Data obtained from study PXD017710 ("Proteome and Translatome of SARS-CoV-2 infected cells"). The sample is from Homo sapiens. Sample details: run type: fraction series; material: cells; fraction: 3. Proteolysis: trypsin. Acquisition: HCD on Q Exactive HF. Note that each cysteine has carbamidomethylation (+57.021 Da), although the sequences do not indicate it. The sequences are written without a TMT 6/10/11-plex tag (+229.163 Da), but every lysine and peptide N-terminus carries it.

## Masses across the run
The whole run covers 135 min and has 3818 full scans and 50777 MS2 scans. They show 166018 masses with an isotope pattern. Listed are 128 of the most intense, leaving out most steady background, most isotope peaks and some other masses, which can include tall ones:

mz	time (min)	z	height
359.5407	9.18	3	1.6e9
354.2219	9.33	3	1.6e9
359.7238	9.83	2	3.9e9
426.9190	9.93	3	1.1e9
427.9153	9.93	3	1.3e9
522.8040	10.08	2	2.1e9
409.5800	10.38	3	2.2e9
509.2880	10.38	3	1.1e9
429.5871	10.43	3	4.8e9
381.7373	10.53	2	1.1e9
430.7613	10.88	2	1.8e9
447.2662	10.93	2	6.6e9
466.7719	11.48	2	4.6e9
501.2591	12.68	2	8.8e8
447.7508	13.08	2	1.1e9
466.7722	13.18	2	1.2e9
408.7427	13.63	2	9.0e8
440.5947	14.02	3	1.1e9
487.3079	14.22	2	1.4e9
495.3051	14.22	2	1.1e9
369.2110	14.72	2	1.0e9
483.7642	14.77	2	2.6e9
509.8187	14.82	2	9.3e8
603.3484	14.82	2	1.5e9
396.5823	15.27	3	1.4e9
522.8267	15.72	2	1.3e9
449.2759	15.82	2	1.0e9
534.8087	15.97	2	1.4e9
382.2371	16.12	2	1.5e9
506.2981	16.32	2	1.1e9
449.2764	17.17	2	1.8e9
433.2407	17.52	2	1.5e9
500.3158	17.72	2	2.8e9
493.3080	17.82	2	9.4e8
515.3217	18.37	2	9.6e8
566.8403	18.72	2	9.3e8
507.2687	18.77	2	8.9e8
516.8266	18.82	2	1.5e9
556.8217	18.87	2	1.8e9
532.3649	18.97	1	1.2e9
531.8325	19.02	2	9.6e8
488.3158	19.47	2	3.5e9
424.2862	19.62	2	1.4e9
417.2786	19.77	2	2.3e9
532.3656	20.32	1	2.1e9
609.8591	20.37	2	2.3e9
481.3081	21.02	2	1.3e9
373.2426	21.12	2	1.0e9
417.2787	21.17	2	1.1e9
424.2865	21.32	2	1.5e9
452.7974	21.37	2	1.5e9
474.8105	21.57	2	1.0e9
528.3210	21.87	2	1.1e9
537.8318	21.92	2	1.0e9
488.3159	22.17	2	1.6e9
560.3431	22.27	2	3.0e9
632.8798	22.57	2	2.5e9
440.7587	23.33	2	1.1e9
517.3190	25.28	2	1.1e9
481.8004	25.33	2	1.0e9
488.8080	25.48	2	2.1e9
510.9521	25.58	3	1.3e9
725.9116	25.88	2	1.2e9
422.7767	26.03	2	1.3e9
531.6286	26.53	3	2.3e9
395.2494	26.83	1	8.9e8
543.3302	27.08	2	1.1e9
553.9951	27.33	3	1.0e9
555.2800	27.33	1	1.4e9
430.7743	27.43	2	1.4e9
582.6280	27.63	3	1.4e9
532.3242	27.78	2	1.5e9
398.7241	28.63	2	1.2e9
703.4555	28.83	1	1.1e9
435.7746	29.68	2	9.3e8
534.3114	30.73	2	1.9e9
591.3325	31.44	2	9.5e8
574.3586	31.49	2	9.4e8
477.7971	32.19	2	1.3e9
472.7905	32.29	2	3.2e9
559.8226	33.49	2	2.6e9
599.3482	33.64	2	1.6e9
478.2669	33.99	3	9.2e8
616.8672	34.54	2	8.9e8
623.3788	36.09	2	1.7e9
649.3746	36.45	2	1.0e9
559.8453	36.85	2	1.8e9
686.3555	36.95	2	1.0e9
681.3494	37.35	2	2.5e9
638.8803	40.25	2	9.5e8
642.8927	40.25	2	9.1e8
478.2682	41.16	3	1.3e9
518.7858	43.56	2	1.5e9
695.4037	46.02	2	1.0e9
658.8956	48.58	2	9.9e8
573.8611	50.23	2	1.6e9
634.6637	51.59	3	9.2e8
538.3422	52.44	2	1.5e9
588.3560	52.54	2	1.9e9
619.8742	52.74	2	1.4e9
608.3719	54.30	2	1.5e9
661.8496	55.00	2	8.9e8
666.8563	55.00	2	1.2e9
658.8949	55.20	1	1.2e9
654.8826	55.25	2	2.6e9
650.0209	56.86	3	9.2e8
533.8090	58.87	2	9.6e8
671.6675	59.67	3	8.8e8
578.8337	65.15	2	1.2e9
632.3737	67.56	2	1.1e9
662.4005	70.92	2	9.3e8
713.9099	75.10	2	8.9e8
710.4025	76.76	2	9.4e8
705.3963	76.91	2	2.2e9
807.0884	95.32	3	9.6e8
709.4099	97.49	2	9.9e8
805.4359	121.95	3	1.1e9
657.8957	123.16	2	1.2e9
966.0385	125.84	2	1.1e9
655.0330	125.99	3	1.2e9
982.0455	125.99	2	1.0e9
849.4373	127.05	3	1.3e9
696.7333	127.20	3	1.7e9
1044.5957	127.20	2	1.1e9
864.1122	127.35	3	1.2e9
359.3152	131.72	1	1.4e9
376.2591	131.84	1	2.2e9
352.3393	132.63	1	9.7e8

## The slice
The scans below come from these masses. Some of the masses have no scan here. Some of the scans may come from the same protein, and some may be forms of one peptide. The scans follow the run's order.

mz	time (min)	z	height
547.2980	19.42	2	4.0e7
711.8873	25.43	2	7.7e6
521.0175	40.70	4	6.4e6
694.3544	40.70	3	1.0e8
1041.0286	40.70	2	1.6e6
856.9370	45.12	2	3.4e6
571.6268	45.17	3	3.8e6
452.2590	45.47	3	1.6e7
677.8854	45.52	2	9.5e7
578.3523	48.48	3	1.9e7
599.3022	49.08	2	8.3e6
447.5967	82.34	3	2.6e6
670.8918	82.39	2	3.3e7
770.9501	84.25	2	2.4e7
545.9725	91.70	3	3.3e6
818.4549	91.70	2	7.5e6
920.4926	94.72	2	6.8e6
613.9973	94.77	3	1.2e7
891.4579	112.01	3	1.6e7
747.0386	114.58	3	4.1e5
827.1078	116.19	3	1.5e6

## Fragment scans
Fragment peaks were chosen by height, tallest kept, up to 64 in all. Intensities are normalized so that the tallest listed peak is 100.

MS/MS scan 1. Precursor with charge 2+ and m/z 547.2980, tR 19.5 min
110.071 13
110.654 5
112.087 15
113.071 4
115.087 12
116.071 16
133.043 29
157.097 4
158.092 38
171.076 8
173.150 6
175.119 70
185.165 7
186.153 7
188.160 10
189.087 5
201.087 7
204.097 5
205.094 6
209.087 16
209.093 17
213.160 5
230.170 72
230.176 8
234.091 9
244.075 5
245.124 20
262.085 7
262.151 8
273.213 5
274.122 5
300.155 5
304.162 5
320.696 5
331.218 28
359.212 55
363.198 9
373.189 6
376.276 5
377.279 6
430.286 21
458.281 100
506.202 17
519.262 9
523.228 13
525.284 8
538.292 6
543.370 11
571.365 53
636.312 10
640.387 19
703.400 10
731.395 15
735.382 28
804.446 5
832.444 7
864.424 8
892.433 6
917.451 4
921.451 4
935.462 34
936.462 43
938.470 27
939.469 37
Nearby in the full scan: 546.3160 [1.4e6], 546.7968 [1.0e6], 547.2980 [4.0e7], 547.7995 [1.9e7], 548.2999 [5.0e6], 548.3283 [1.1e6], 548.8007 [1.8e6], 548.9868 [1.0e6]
Leading candidate: EVICTSR, probability 0.99
Protein: U6 snRNA-associated Sm-like protein LSm4 (LSM4, Q9Y4Z0)
What each peak is:
- 458.28: b(2)
- 230.17: intact tag
- 175.12: y(1)
- 359.21: b(1)
- 571.37: b(3)
- 158.09: y(1)-NH3
- 133.04: imm C(cam)
- 735.38: y(6)
- 331.22: a(1)
- 430.29: a(2)
- 245.12: y(2)-NH3
- 506.20: y(4)-NH3
- 731.40: b(4)
- 112.09: imm R-NH3
- 523.23: y(4)
- 543.37: a(3)
- 636.31: y(5)
- 703.40: a(4)
- 234.09: int CT-CO
- 363.20: y(3)
- 262.15: y(2)
- 171.08: int TS-H2O
- 262.09: int CT
- 185.17: int VI-CO
- 832.44: b(5)
- 373.19: int VIC
- 538.29: precursor-H2O++
- 213.16: int VI
- 189.09: int TS
- 274.12: int IC
- 244.08: int CT-H2O
- 804.45: a(5)

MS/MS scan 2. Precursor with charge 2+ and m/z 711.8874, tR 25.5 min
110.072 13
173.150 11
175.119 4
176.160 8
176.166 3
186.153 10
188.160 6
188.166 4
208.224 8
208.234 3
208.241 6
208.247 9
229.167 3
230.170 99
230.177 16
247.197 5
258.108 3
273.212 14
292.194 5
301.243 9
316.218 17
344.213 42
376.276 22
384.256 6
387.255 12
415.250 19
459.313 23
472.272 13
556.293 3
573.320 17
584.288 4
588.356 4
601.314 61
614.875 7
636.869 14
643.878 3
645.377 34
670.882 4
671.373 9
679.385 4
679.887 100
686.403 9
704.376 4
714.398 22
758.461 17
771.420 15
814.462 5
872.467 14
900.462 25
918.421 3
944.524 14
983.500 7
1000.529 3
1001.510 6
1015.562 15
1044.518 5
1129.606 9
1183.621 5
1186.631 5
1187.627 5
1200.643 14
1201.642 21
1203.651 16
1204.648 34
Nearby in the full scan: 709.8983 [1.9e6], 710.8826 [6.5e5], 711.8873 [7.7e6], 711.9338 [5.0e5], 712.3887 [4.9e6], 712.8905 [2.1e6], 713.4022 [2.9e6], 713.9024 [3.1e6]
Leading candidate: NAGEIGEM[+15.9949]K, probability 0.99
Protein: Isoform 2 of Y-box-binding protein 3 (YBX3, P16989-2)
What each peak is:
- 679.89: precursor-CH4SO++
- 230.17: intact tag
- 601.31: b(4)
- 344.21: b(1)
- 645.38: y(4)-CH4SO
- 900.46: b(7)
- 459.31: y(2)-CH4SO
- 376.28: y(1)
- 714.40: b(5)
- 415.25: b(2)
- 758.46: y(5)-CH4SO
- 316.22: a(1)
- 573.32: a(4)
- 771.42: b(6)
- 1015.56: y(8)-CH4SO
- 872.47: a(7)
- 944.52: y(7)-CH4SO
- 472.27: b(3)
- 387.26: a(2)
- 686.40: a(5)
- 983.50: b(8)-CH4SO
- 588.36: y(3)-CH4SO
- 584.29: b(4)-NH3
- 258.11: int AGE

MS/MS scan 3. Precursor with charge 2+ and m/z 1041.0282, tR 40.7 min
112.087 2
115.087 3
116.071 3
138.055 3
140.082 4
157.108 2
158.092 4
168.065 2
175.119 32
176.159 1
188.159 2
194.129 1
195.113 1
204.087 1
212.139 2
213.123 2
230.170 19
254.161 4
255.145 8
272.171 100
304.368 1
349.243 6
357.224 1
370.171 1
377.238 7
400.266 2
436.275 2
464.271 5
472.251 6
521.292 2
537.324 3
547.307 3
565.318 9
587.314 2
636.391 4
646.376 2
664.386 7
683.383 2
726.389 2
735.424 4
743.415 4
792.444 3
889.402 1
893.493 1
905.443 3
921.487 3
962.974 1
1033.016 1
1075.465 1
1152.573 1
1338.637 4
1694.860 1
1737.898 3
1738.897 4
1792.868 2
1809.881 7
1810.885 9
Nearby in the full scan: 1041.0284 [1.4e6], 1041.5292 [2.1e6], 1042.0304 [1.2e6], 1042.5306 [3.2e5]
Leading candidate: FSTVAGESGSADTVRDPR, probability 0.99
Protein: Catalase (CAT, P04040)
What each peak is:
- 272.17: y(2)
- 175.12: y(1)
- 230.17: intact tag
- 565.32: b(3)
- 1810.89: b(16) isotope
- 255.15: y(2)-NH3
- 664.39: b(4)
- 377.24: b(1)
- 1809.88: b(16)
- 472.25: int DTVR
- 349.24: a(1)
- 464.27: b(2)
- 254.16: y(2)-H2O
- 158.09: y(1)-NH3
- 735.42: b(5)
- 1338.64: b(12)
- 636.39: a(4)
- 743.42: y(6)
- 921.49: b(7)
- 537.32: a(3)
- 547.31: b(3)-H2O
- 792.44: b(6)
- 905.44: b(16)++
- 112.09: imm R-NH3
- 436.28: a(2)
- 1792.87: b(16)-NH3
- 646.38: b(4)-H2O
- 157.11: y(1)-H2O
- 726.39: y(6)-NH3
- 893.49: a(7)
- 1694.86: b(15)
- 370.17: y(3)-NH3
- 357.22: int TVR
- 1152.57: b(10)

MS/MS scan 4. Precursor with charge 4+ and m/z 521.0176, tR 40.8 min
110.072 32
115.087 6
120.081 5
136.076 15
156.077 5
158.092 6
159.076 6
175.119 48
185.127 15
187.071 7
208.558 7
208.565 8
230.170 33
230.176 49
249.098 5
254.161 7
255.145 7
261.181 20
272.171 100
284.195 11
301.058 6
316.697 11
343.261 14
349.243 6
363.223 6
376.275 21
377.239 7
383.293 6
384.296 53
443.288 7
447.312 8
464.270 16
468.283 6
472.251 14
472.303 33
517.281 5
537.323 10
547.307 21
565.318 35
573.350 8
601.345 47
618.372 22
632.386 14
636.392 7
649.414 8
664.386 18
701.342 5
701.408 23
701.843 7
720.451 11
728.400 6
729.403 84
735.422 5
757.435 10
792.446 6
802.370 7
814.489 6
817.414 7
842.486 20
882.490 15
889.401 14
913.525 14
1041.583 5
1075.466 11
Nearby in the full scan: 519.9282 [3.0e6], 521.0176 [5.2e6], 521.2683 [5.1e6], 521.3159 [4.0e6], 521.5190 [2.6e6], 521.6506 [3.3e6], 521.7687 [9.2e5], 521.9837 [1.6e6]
The same neutral mass as scan 3, in a different charge state and at about the same time. Recurring here: that scan's b(1), b(2), b(3), b(4), b(5), b(6), y(1) and y(2).
Leading candidate: FSTVAGESGSADTVRDPR, probability 0.90
Protein: Catalase (CAT, P04040)
What each peak is:
- 272.17: y(2)
- 175.12: y(1)
- 565.32: b(3)
- 230.17: intact tag
- 547.31: b(3)-H2O
- 664.39: b(4)
- 464.27: b(2)
- 472.25: int DTVR
- 537.32: a(3)
- 636.39: a(4)
- 377.24: b(1)
- 254.16: y(2)-H2O
- 255.15: y(2)-NH3
- 158.09: y(1)-NH3
- 792.45: b(6)
- 349.24: a(1)
- 735.42: b(5)
- 120.08: imm F

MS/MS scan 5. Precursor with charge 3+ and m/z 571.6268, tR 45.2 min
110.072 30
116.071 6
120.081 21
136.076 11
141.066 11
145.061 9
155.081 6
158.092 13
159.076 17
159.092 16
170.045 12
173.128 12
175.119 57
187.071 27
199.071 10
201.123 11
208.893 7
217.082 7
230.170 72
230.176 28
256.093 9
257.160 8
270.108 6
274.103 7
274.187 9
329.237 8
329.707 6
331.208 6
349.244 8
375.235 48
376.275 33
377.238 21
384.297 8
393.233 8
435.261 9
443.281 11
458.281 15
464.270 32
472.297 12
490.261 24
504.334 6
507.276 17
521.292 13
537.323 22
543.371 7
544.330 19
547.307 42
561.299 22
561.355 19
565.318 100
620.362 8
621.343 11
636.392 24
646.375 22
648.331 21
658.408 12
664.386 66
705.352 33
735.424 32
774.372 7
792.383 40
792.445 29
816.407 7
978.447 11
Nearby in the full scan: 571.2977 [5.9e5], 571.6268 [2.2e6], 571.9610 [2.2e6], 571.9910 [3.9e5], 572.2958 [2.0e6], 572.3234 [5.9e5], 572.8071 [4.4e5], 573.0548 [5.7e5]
Against scan 4, the neutral mass is about 368.18 Da lighter. The peaks in common include scan 4's b(1), b(2), b(3), b(4), b(5), b(6) and y(1).
Leading candidate: FSTVAGESGSADTVR, probability 0.99
Protein: Catalase (CAT, P04040)
What each peak is:
- 565.32: b(3)
- 230.17: intact tag
- 664.39: b(4)
- 175.12: y(1)
- 375.24: y(3)
- 547.31: b(3)-H2O
- 792.38: y(8)
- 705.35: y(7)
- 464.27: b(2)
- 735.42: b(5)
- 792.45: b(6)
- 187.07: int GE
- 636.39: a(4)
- 490.26: y(4)
- 537.32: a(3)
- 561.30: y(5)
- 646.38: b(4)-H2O
- 377.24: b(1)
- 120.08: imm F
- 648.33: y(6)
- 159.08: int SA
- 158.09: y(1)-NH3
- 173.13: int TV-CO
- 978.45: y(10)
- 141.07: int SA-H2O
- 201.12: int TV
- 199.07: int ES-H2O
- 274.19: y(2)
- 145.06: int SG
- 256.09: int GES-H2O
- 349.24: a(1)
- 257.16: y(2)-NH3
- 274.10: int GES
- 774.37: y(8)-H2O
- 217.08: int ES

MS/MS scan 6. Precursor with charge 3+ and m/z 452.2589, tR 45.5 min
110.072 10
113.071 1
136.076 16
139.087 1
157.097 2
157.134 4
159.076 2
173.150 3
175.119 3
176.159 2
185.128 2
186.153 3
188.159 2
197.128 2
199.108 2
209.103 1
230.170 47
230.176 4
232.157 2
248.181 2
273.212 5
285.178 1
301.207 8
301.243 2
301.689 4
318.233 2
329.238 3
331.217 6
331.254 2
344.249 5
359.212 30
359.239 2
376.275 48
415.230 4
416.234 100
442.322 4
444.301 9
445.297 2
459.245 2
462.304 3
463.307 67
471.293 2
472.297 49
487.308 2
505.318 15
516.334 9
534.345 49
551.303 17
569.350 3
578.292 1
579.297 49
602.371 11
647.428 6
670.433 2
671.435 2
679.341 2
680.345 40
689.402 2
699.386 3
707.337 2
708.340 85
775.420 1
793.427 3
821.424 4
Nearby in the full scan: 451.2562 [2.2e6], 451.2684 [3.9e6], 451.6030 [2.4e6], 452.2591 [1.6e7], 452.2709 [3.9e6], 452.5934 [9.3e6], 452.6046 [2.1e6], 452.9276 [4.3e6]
Leading candidate: ADYEIASK, probability 0.99
Protein: Putative RNA-binding protein Luc7-like 2 (LUC7L2, Q9Y383) (or a close relative)
What each peak is:
- 416.23: b(2)
- 708.34: b(4)
- 463.31: y(2)
- 534.35: y(3)
- 579.30: b(3)
- 376.28: y(1)
- 230.17: intact tag
- 680.35: a(4)
- 551.30: a(3)
- 136.08: imm Y
- 516.33: y(3)-H2O
- 301.21: b(1)
- 647.43: y(4)
- 273.21: a(1)
- 821.42: b(5)
- 157.13: int IA-CO
- 793.43: a(5)
- 445.30: y(2)-H2O
- 159.08: int AS
- 185.13: int IA
- 232.16: y(2)++

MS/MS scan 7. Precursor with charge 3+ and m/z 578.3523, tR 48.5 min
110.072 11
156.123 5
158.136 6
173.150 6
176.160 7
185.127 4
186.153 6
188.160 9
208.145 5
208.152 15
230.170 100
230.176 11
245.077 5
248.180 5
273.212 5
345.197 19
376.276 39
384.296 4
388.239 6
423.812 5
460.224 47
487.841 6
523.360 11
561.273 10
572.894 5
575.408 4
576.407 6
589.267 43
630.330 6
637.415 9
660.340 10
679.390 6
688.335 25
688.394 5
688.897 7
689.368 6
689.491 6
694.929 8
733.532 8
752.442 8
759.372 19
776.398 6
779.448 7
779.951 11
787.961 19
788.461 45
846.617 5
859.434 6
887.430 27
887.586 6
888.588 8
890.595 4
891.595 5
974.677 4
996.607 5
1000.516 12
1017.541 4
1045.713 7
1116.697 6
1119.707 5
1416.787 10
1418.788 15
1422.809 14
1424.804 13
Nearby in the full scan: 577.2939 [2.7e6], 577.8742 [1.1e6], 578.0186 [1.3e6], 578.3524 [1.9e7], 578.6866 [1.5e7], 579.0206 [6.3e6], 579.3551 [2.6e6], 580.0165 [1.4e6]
Leading candidate: DDEVAQLKK, probability 0.99
Protein: L-lactate dehydrogenase B chain (LDHB, P07195)
What each peak is:
- 230.17: intact tag
- 460.22: b(2)
- 589.27: b(3)
- 376.28: y(1)
- 887.43: b(6)
- 688.34: b(4)
- 345.20: b(1)
- 759.37: b(5)
- 1000.52: b(7)
- 523.36: y(5)++
- 660.34: a(4)
- 561.27: a(3)
- 637.42: y(7)++
- 733.53: y(2)
- 694.93: y(8)++
- 1045.71: y(5)
- 679.39: b(8)++
- 487.84: y(4)++
- 859.43: a(6)
- 572.89: y(6)++
- 846.62: y(3)
- 423.81: y(3)++
- 245.08: int DE
- 974.68: y(4)

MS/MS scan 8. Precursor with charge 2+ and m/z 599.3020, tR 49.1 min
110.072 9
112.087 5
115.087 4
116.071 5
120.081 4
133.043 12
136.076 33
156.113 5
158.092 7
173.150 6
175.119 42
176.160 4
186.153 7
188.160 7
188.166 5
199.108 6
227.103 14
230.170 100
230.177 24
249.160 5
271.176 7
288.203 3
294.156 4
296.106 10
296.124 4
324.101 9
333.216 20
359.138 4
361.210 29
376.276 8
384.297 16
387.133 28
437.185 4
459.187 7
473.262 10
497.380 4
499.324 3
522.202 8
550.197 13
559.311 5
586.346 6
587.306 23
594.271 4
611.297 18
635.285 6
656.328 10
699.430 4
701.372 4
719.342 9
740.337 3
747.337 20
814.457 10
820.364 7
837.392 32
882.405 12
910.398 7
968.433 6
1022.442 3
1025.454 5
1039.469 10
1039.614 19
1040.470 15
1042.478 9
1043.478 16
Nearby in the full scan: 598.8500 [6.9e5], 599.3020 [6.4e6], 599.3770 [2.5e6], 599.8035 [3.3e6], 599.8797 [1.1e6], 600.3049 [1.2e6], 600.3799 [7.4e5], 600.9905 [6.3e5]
Leading candidate: MPECYIR, probability 0.99
Protein: U6 snRNA-associated Sm-like protein LSm4 (LSM4, Q9Y4Z0)
What each peak is:
- 230.17: intact tag
- 175.12: y(1)
- 136.08: imm Y
- 837.39: y(6)
- 361.21: b(1)
- 387.13: int PEC
- 587.31: b(3)
- 333.22: a(1)
- 747.34: b(4)
- 611.30: y(4)
- 550.20: int PECY
- 133.04: imm C(cam)
- 882.41: a(5)
- 719.34: a(4)
- 158.09: y(1)-NH3
- 820.36: y(6)-NH3
- 271.18: y(2)-NH3
- 910.40: b(5)
- 112.09: imm R-NH3
- 559.31: a(3)
- 437.19: int CYI
- 594.27: y(4)-NH3
- 740.34: y(5)
- 288.20: y(2)

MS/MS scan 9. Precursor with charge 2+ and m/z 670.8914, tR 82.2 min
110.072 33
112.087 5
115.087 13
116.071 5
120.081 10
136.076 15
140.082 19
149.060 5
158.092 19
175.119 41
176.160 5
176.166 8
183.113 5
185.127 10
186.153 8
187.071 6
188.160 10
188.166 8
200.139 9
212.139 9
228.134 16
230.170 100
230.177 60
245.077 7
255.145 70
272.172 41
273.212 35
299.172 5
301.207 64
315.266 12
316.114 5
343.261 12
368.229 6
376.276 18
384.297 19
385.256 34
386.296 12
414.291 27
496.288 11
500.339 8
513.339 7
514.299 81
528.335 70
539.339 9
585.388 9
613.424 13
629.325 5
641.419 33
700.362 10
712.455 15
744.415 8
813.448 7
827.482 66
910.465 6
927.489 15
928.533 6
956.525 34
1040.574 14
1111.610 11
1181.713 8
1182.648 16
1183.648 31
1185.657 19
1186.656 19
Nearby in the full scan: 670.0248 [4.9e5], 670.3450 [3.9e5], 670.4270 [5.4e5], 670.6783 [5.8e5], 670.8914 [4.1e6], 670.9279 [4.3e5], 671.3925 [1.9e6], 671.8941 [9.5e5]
Leading candidate: AINIADELPR, probability 0.99
Protein: sn-1-specific diacylglycerol lipase ABHD11 (ABHD11, Q8NFV4)
What each peak is:
- 230.17: intact tag
- 514.30: y(4)
- 255.15: y(2)-NH3
- 528.34: b(3)
- 827.48: b(6)
- 301.21: b(1)
- 175.12: y(1)
- 272.17: y(2)
- 273.21: a(1)
- 956.53: b(7)
- 385.26: y(3)
- 641.42: b(4)
- 414.29: b(2)
- 158.09: y(1)-NH3
- 228.13: int IN
- 712.46: b(5)
- 927.49: y(8)
- 1040.57: y(9)
- 613.42: a(4)
- 386.30: a(2)
- 496.29: y(4)-H2O
- 185.13: int IA
- 700.36: y(6)
- 200.14: int IN-CO
- 500.34: a(3)
- 813.45: y(7)
- 245.08: int DE
- 928.53: a(7)
- 910.47: y(8)-NH3
- 368.23: y(3)-NH3
- 187.07: int AD
- 316.11: int ADE
- 112.09: imm R-NH3
- 629.33: y(5)
- 299.17: int NIA

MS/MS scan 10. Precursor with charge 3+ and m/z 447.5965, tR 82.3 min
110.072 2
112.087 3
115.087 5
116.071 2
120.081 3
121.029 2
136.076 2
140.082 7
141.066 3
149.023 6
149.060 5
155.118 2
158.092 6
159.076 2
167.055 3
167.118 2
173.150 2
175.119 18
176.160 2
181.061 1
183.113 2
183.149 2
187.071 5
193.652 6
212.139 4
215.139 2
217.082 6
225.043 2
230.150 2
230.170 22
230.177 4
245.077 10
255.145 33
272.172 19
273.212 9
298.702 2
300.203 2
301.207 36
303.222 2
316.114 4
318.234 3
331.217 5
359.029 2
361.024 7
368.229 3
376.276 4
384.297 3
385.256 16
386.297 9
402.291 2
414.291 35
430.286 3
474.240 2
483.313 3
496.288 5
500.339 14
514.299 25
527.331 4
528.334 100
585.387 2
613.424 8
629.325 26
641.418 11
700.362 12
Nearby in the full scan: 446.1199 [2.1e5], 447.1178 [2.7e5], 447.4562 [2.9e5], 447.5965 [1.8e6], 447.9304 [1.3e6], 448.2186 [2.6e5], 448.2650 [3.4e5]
Same neutral mass as scan 9, in a different charge state and at about the same time. Shared peaks include that scan's b(3), b(4), y(1), y(2), y(3), y(4), y(5) and y(6).
Leading candidate: AINIADELPR, probability 0.99
Protein: sn-1-specific diacylglycerol lipase ABHD11 (ABHD11, Q8NFV4)
What each peak is:
- 528.33: b(3)
- 301.21: b(1)
- 414.29: b(2)
- 255.15: y(2)-NH3
- 629.33: y(5)
- 514.30: y(4)
- 230.17: intact tag
- 272.17: y(2)
- 175.12: y(1)
- 385.26: y(3)
- 500.34: a(3)
- 700.36: y(6)
- 641.42: b(4)
- 245.08: int DE
- 273.21: a(1)
- 386.30: a(2)
- 613.42: a(4)
- 158.09: y(1)-NH3
- 217.08: int DE-CO
- 187.07: int AD
- 496.29: y(4)-H2O
- 316.11: int ADE
- 112.09: imm R-NH3
- 368.23: y(3)-NH3
- 159.08: int AD-CO

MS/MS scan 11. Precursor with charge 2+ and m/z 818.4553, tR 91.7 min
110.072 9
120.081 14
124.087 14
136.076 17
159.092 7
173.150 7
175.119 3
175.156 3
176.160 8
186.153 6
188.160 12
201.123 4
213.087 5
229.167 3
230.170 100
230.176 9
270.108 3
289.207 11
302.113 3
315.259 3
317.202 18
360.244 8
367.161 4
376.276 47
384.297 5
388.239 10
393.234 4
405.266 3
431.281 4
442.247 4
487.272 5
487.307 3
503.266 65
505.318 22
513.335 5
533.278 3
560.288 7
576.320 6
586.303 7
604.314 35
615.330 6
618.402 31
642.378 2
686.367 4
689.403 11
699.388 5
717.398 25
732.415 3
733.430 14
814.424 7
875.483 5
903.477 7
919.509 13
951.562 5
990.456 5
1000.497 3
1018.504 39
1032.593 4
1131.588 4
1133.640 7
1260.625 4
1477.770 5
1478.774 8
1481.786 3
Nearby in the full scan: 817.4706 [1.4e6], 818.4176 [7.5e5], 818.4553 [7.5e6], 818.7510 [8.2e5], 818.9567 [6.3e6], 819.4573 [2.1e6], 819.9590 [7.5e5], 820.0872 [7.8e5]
Leading candidate: SADTLWDIQ[+0.9840]K, probability 0.99
Protein: L-lactate dehydrogenase B chain (LDHB, P07195)
What each peak is:
- 230.17: intact tag
- 503.27: b(3)
- 376.28: y(1)
- 1018.50: b(7)
- 604.31: b(4)
- 618.40: y(3)
- 717.40: b(5)
- 505.32: y(2)
- 317.20: b(1)
- 733.43: y(4)
- 919.51: y(5)
- 289.21: a(1)
- 689.40: a(5)
- 388.24: b(2)
- 360.24: a(2)
- 159.09: imm W
- 1133.64: y(7)
- 903.48: b(6)
- 586.30: b(4)-H2O
- 576.32: a(4)
- 699.39: b(5)-H2O
- 875.48: a(6)
- 1131.59: b(8)
- 1260.63: b(9)
- 1032.59: y(6)
- 487.31: y(2)-H2O
- 302.11: int WD
- 1000.50: b(7)-H2O

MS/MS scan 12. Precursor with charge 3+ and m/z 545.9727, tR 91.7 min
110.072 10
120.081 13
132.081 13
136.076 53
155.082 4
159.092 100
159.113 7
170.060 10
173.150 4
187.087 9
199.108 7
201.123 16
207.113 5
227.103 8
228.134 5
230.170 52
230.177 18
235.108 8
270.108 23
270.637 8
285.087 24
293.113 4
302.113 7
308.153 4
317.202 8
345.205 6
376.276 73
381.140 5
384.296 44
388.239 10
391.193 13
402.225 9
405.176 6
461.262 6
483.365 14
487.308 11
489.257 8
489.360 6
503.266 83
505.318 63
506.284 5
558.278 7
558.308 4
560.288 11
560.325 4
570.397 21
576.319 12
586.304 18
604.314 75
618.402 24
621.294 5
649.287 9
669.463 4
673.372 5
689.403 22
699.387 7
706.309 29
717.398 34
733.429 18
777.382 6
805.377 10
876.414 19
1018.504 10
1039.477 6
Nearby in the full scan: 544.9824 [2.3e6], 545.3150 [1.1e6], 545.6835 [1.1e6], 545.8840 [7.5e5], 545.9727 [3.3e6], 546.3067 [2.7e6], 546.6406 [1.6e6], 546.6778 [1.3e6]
Same neutral mass as scan 11, in a different charge state and at about the same time. Recurring here: scan 11's b(3), b(4), b(5), b(7), y(1), y(2), y(3) and y(4).
Leading candidate: SADTLWDIQ[+0.9840]K, probability 0.99
Protein: L-lactate dehydrogenase B chain (LDHB, P07195)
What each peak is:
- 159.09: imm W
- 503.27: b(3)
- 604.31: b(4)
- 376.28: y(1)
- 505.32: y(2)
- 230.17: intact tag
- 717.40: b(5)
- 618.40: y(3)
- 689.40: a(5)
- 733.43: y(4)
- 586.30: b(4)-H2O
- 576.32: a(4)
- 487.31: y(2)-H2O
- 388.24: b(2)
- 1018.50: b(7)
- 317.20: b(1)
- 699.39: b(5)-H2O
- 302.11: int WD

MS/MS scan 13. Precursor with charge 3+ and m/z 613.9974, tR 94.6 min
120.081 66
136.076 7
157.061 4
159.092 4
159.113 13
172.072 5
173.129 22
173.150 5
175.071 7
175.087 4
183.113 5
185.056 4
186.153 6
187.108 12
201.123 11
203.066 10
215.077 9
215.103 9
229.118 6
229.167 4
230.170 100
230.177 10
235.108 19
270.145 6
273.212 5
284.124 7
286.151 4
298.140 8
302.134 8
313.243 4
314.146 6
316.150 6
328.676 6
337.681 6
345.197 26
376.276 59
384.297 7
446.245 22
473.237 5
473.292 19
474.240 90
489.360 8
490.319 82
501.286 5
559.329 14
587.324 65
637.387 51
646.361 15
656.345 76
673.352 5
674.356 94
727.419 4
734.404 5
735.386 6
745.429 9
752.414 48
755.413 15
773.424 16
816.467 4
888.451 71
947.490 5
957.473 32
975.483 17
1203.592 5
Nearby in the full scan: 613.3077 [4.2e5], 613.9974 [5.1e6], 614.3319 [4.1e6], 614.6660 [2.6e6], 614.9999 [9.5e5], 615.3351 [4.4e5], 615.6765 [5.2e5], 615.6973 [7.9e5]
Leading candidate: DEISVDSLDFNK, probability 0.99
Protein: Serine/threonine-protein phosphatase 2A 55 kDa regulatory subunit B alpha isoform (PPP2R2A, P63151) (or a close relative)
What each peak is:
- 230.17: intact tag
- 674.36: b(4)
- 474.24: b(2)
- 490.32: y(2)
- 656.35: b(4)-H2O
- 888.45: b(6)
- 120.08: imm F
- 587.32: b(3)
- 376.28: y(1)
- 637.39: y(3)
- 752.41: y(4)
- 957.47: b(7)-H2O
- 345.20: b(1)
- 173.13: int IS-CO
- 446.25: a(2)
- 473.29: y(2)-NH3
- 975.48: b(7)
- 773.42: b(5)
- 646.36: a(4)
- 755.41: b(5)-H2O
- 559.33: a(3)
- 159.11: int SV-CO
- 187.11: int SV
- 201.12: int IS
- 203.07: int DS
- 745.43: a(5)
- 215.10: int VD
- 302.13: int SVD
- 298.14: int DSL-H2O
- 175.07: int DS-CO
- 284.12: int SVD-H2O
- 735.39: y(4)-NH3
- 316.15: int DSL
- 229.12: int LD
- 947.49: a(7)
- 734.40: y(4)-H2O
- 1203.59: b(9)
- 183.11: int IS-H2O
- 185.06: int DS-H2O

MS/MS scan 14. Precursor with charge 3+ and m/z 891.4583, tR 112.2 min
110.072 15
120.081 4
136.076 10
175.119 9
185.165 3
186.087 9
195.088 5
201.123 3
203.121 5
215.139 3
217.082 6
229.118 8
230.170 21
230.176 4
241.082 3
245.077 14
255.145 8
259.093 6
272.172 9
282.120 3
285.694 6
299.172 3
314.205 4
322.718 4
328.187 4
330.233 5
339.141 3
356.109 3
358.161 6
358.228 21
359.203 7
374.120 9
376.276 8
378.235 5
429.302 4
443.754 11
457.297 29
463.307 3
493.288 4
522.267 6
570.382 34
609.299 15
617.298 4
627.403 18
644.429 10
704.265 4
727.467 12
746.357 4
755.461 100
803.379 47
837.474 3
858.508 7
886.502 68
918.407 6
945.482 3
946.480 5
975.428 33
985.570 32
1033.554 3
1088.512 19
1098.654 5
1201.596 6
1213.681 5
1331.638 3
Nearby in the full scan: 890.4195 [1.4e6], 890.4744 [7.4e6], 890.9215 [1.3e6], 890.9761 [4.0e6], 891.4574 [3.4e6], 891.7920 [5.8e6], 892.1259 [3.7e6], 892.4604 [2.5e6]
Leading candidate: QVLGQMVIDEELLGDGHSYSPR, probability 0.99
Protein: Proteasome subunit beta type-4 (PSMB4, P28070)
What each peak is:
- 755.46: b(5)
- 886.50: b(6)
- 803.38: y(7)
- 570.38: b(3)
- 975.43: y(9)
- 985.57: b(7)
- 457.30: b(2)
- 358.23: b(1)
- 230.17: intact tag
- 1088.51: y(10)
- 627.40: b(4)
- 609.30: y(5)
- 110.07: imm H
- 245.08: int DE
- 727.47: a(5)
- 136.08: imm Y
- 186.09: int GQ
- 272.17: y(2)
- 374.12: int DEE
- 175.12: y(1)
- 229.12: int ID
- 255.15: y(2)-NH3
- 858.51: a(6)
- 359.20: y(3)
- 1201.60: y(11)
- 918.41: y(8)
- 522.27: y(4)
- 217.08: int DE-CO
- 358.16: int IDE
- 259.09: int EE
- 1213.68: b(9)
- 195.09: int GH
- 1098.65: b(8)
- 330.23: a(1)
- 746.36: y(6)
- 429.30: a(2)
- 328.19: int VID
- 282.12: int GHS
- 356.11: int DEE-H2O
- 241.08: int EE-H2O
- 299.17: int LGQ
- 201.12: int ID-CO

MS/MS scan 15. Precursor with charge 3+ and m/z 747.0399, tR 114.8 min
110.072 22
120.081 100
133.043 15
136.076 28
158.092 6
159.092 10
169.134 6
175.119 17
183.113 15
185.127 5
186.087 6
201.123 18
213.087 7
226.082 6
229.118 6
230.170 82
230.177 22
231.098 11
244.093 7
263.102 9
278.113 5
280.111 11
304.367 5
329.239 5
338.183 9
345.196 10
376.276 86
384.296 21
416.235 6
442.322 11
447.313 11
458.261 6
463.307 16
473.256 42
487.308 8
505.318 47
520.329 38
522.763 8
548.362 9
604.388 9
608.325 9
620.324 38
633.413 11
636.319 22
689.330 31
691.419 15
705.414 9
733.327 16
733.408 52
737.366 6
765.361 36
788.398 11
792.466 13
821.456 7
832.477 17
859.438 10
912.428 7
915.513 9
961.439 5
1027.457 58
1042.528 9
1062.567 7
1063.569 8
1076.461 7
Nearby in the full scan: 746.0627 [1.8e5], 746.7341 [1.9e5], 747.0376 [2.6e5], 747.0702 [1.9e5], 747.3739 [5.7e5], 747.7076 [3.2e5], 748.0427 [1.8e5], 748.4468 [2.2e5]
Leading candidate: DAGYEFDICFTSVQ[+0.9840]K, probability 0.99
Protein: Phosphoglycerate mutase 1 (PGAM1, P18669)
What each peak is:
- 120.08: imm F
- 376.28: y(1)
- 230.17: intact tag
- 1027.46: b(7)
- 505.32: y(2)
- 473.26: b(3)
- 765.36: b(5)
- 136.08: imm Y
- 636.32: b(4)
- 201.12: int DI-CO
- 691.42: y(4)
- 133.04: imm C(cam)
- 792.47: y(5)
- 345.20: b(1)
- 263.10: int FD
- 608.33: a(4)
- 604.39: y(3)
- 487.31: y(2)-H2O
- 912.43: b(6)
- 229.12: int DI
- 737.37: a(5)
- 416.24: b(2)

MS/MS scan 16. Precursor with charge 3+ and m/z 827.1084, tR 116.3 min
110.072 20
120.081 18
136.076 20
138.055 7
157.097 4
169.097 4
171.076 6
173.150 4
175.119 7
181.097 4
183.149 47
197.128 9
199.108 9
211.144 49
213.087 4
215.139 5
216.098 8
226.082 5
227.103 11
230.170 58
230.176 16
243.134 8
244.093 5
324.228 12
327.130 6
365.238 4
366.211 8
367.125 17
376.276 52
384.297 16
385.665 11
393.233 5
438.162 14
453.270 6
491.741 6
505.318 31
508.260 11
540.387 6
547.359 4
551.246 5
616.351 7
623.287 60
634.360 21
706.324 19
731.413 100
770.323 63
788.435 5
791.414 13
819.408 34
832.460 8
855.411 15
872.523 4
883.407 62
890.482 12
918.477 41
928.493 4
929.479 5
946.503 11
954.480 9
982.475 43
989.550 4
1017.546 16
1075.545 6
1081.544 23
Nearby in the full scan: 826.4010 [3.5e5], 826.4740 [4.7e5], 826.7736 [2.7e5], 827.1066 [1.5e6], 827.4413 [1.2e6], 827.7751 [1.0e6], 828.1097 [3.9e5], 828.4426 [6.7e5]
Leading candidate: YDDM[+15.9949]LVVPIIENTPEEK, probability 0.99
Protein: Methylthioribulose-1-phosphate dehydratase (APIP, Q96GX9)
What each peak is:
- 731.41: y(4)
- 770.32: b(4)
- 883.41: b(5)
- 623.29: b(3)
- 230.17: intact tag
- 376.28: y(1)
- 211.14: int PI
- 183.15: int PI-CO
- 982.48: b(6)
- 918.48: b(6)-CH4SO
- 819.41: b(5)-CH4SO
- 505.32: y(2)
- 1081.54: b(7)
- 634.36: y(3)
- 136.08: imm Y
- 706.32: b(4)-CH4SO
- 1017.55: b(7)-CH4SO
- 855.41: a(5)
- 324.23: int PII
- 508.26: b(2)
- 227.10: int PE
- 946.50: y(6)
- 199.11: int TP
- 197.13: int VP
- 954.48: a(6)
- 216.10: int NT
- 243.13: int IE
- 832.46: y(5)
- 366.21: y(4)++
- 616.35: y(3)-H2O
- 453.27: int PIIE
- 1075.55: y(7)
- 929.48: y(6)-NH3
- 215.14: int IE-CO
- 393.23: b(1)
- 244.09: int EN
- 226.08: int EN-H2O
- 181.10: int TP-H2O
- 365.24: a(1)
- 928.49: y(6)-H2O

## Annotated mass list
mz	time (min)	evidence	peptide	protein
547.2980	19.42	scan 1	EVICTSR	LSM4
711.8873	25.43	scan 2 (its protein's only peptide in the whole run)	NAGEIGEM[+15.9949]K	YBX3 (rests on one peptide)
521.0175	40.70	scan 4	FSTVAGESGSADTVRDPR	CAT
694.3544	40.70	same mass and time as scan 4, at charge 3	FSTVAGESGSADTVRDPR	CAT
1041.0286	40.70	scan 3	FSTVAGESGSADTVRDPR	CAT
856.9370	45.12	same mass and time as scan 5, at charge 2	FSTVAGESGSADTVR	CAT
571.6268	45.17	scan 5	FSTVAGESGSADTVR	CAT
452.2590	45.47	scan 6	ADYEIASK	LUC7L2 (or a close relative)
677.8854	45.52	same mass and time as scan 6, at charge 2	ADYEIASK	LUC7L2 (or a close relative)
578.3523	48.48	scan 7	DDEVAQLKK	LDHB
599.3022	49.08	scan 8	MPECYIR	LSM4
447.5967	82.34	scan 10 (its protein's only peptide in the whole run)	AINIADELPR	ABHD11 (rests on one peptide)
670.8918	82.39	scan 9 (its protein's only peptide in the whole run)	AINIADELPR	ABHD11 (rests on one peptide)
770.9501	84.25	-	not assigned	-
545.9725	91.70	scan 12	SADTLWDIQ[+0.9840]K	LDHB
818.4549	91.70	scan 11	SADTLWDIQ[+0.9840]K	LDHB
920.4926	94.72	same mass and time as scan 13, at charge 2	DEISVDSLDFNK	PPP2R2A (or a close relative)
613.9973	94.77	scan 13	DEISVDSLDFNK	PPP2R2A (or a close relative)
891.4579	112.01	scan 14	QVLGQMVIDEELLGDGHSYSPR	PSMB4
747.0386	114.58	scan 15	DAGYEFDICFTSVQ[+0.9840]K	PGAM1
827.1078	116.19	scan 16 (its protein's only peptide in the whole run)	YDDM[+15.9949]LVVPIIENTPEEK	APIP (rests on one peptide)

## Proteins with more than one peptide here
- Scans 1 and 8: 2 peptides of U6 snRNA-associated Sm-like protein LSm4 (LSM4, Q9Y4Z0). These scans cover residues 42-48 and 56-62 of its 139 residues.
- Scans 3, 4 and 5: 2 peptides of Catalase (CAT, P04040). These scans cover residues 113-130 of its 527 residues.
- Scans 7, 11 and 12: 2 peptides of L-lactate dehydrogenase B chain (LDHB, P07195). These scans cover residues 311-329 of its 334 residues.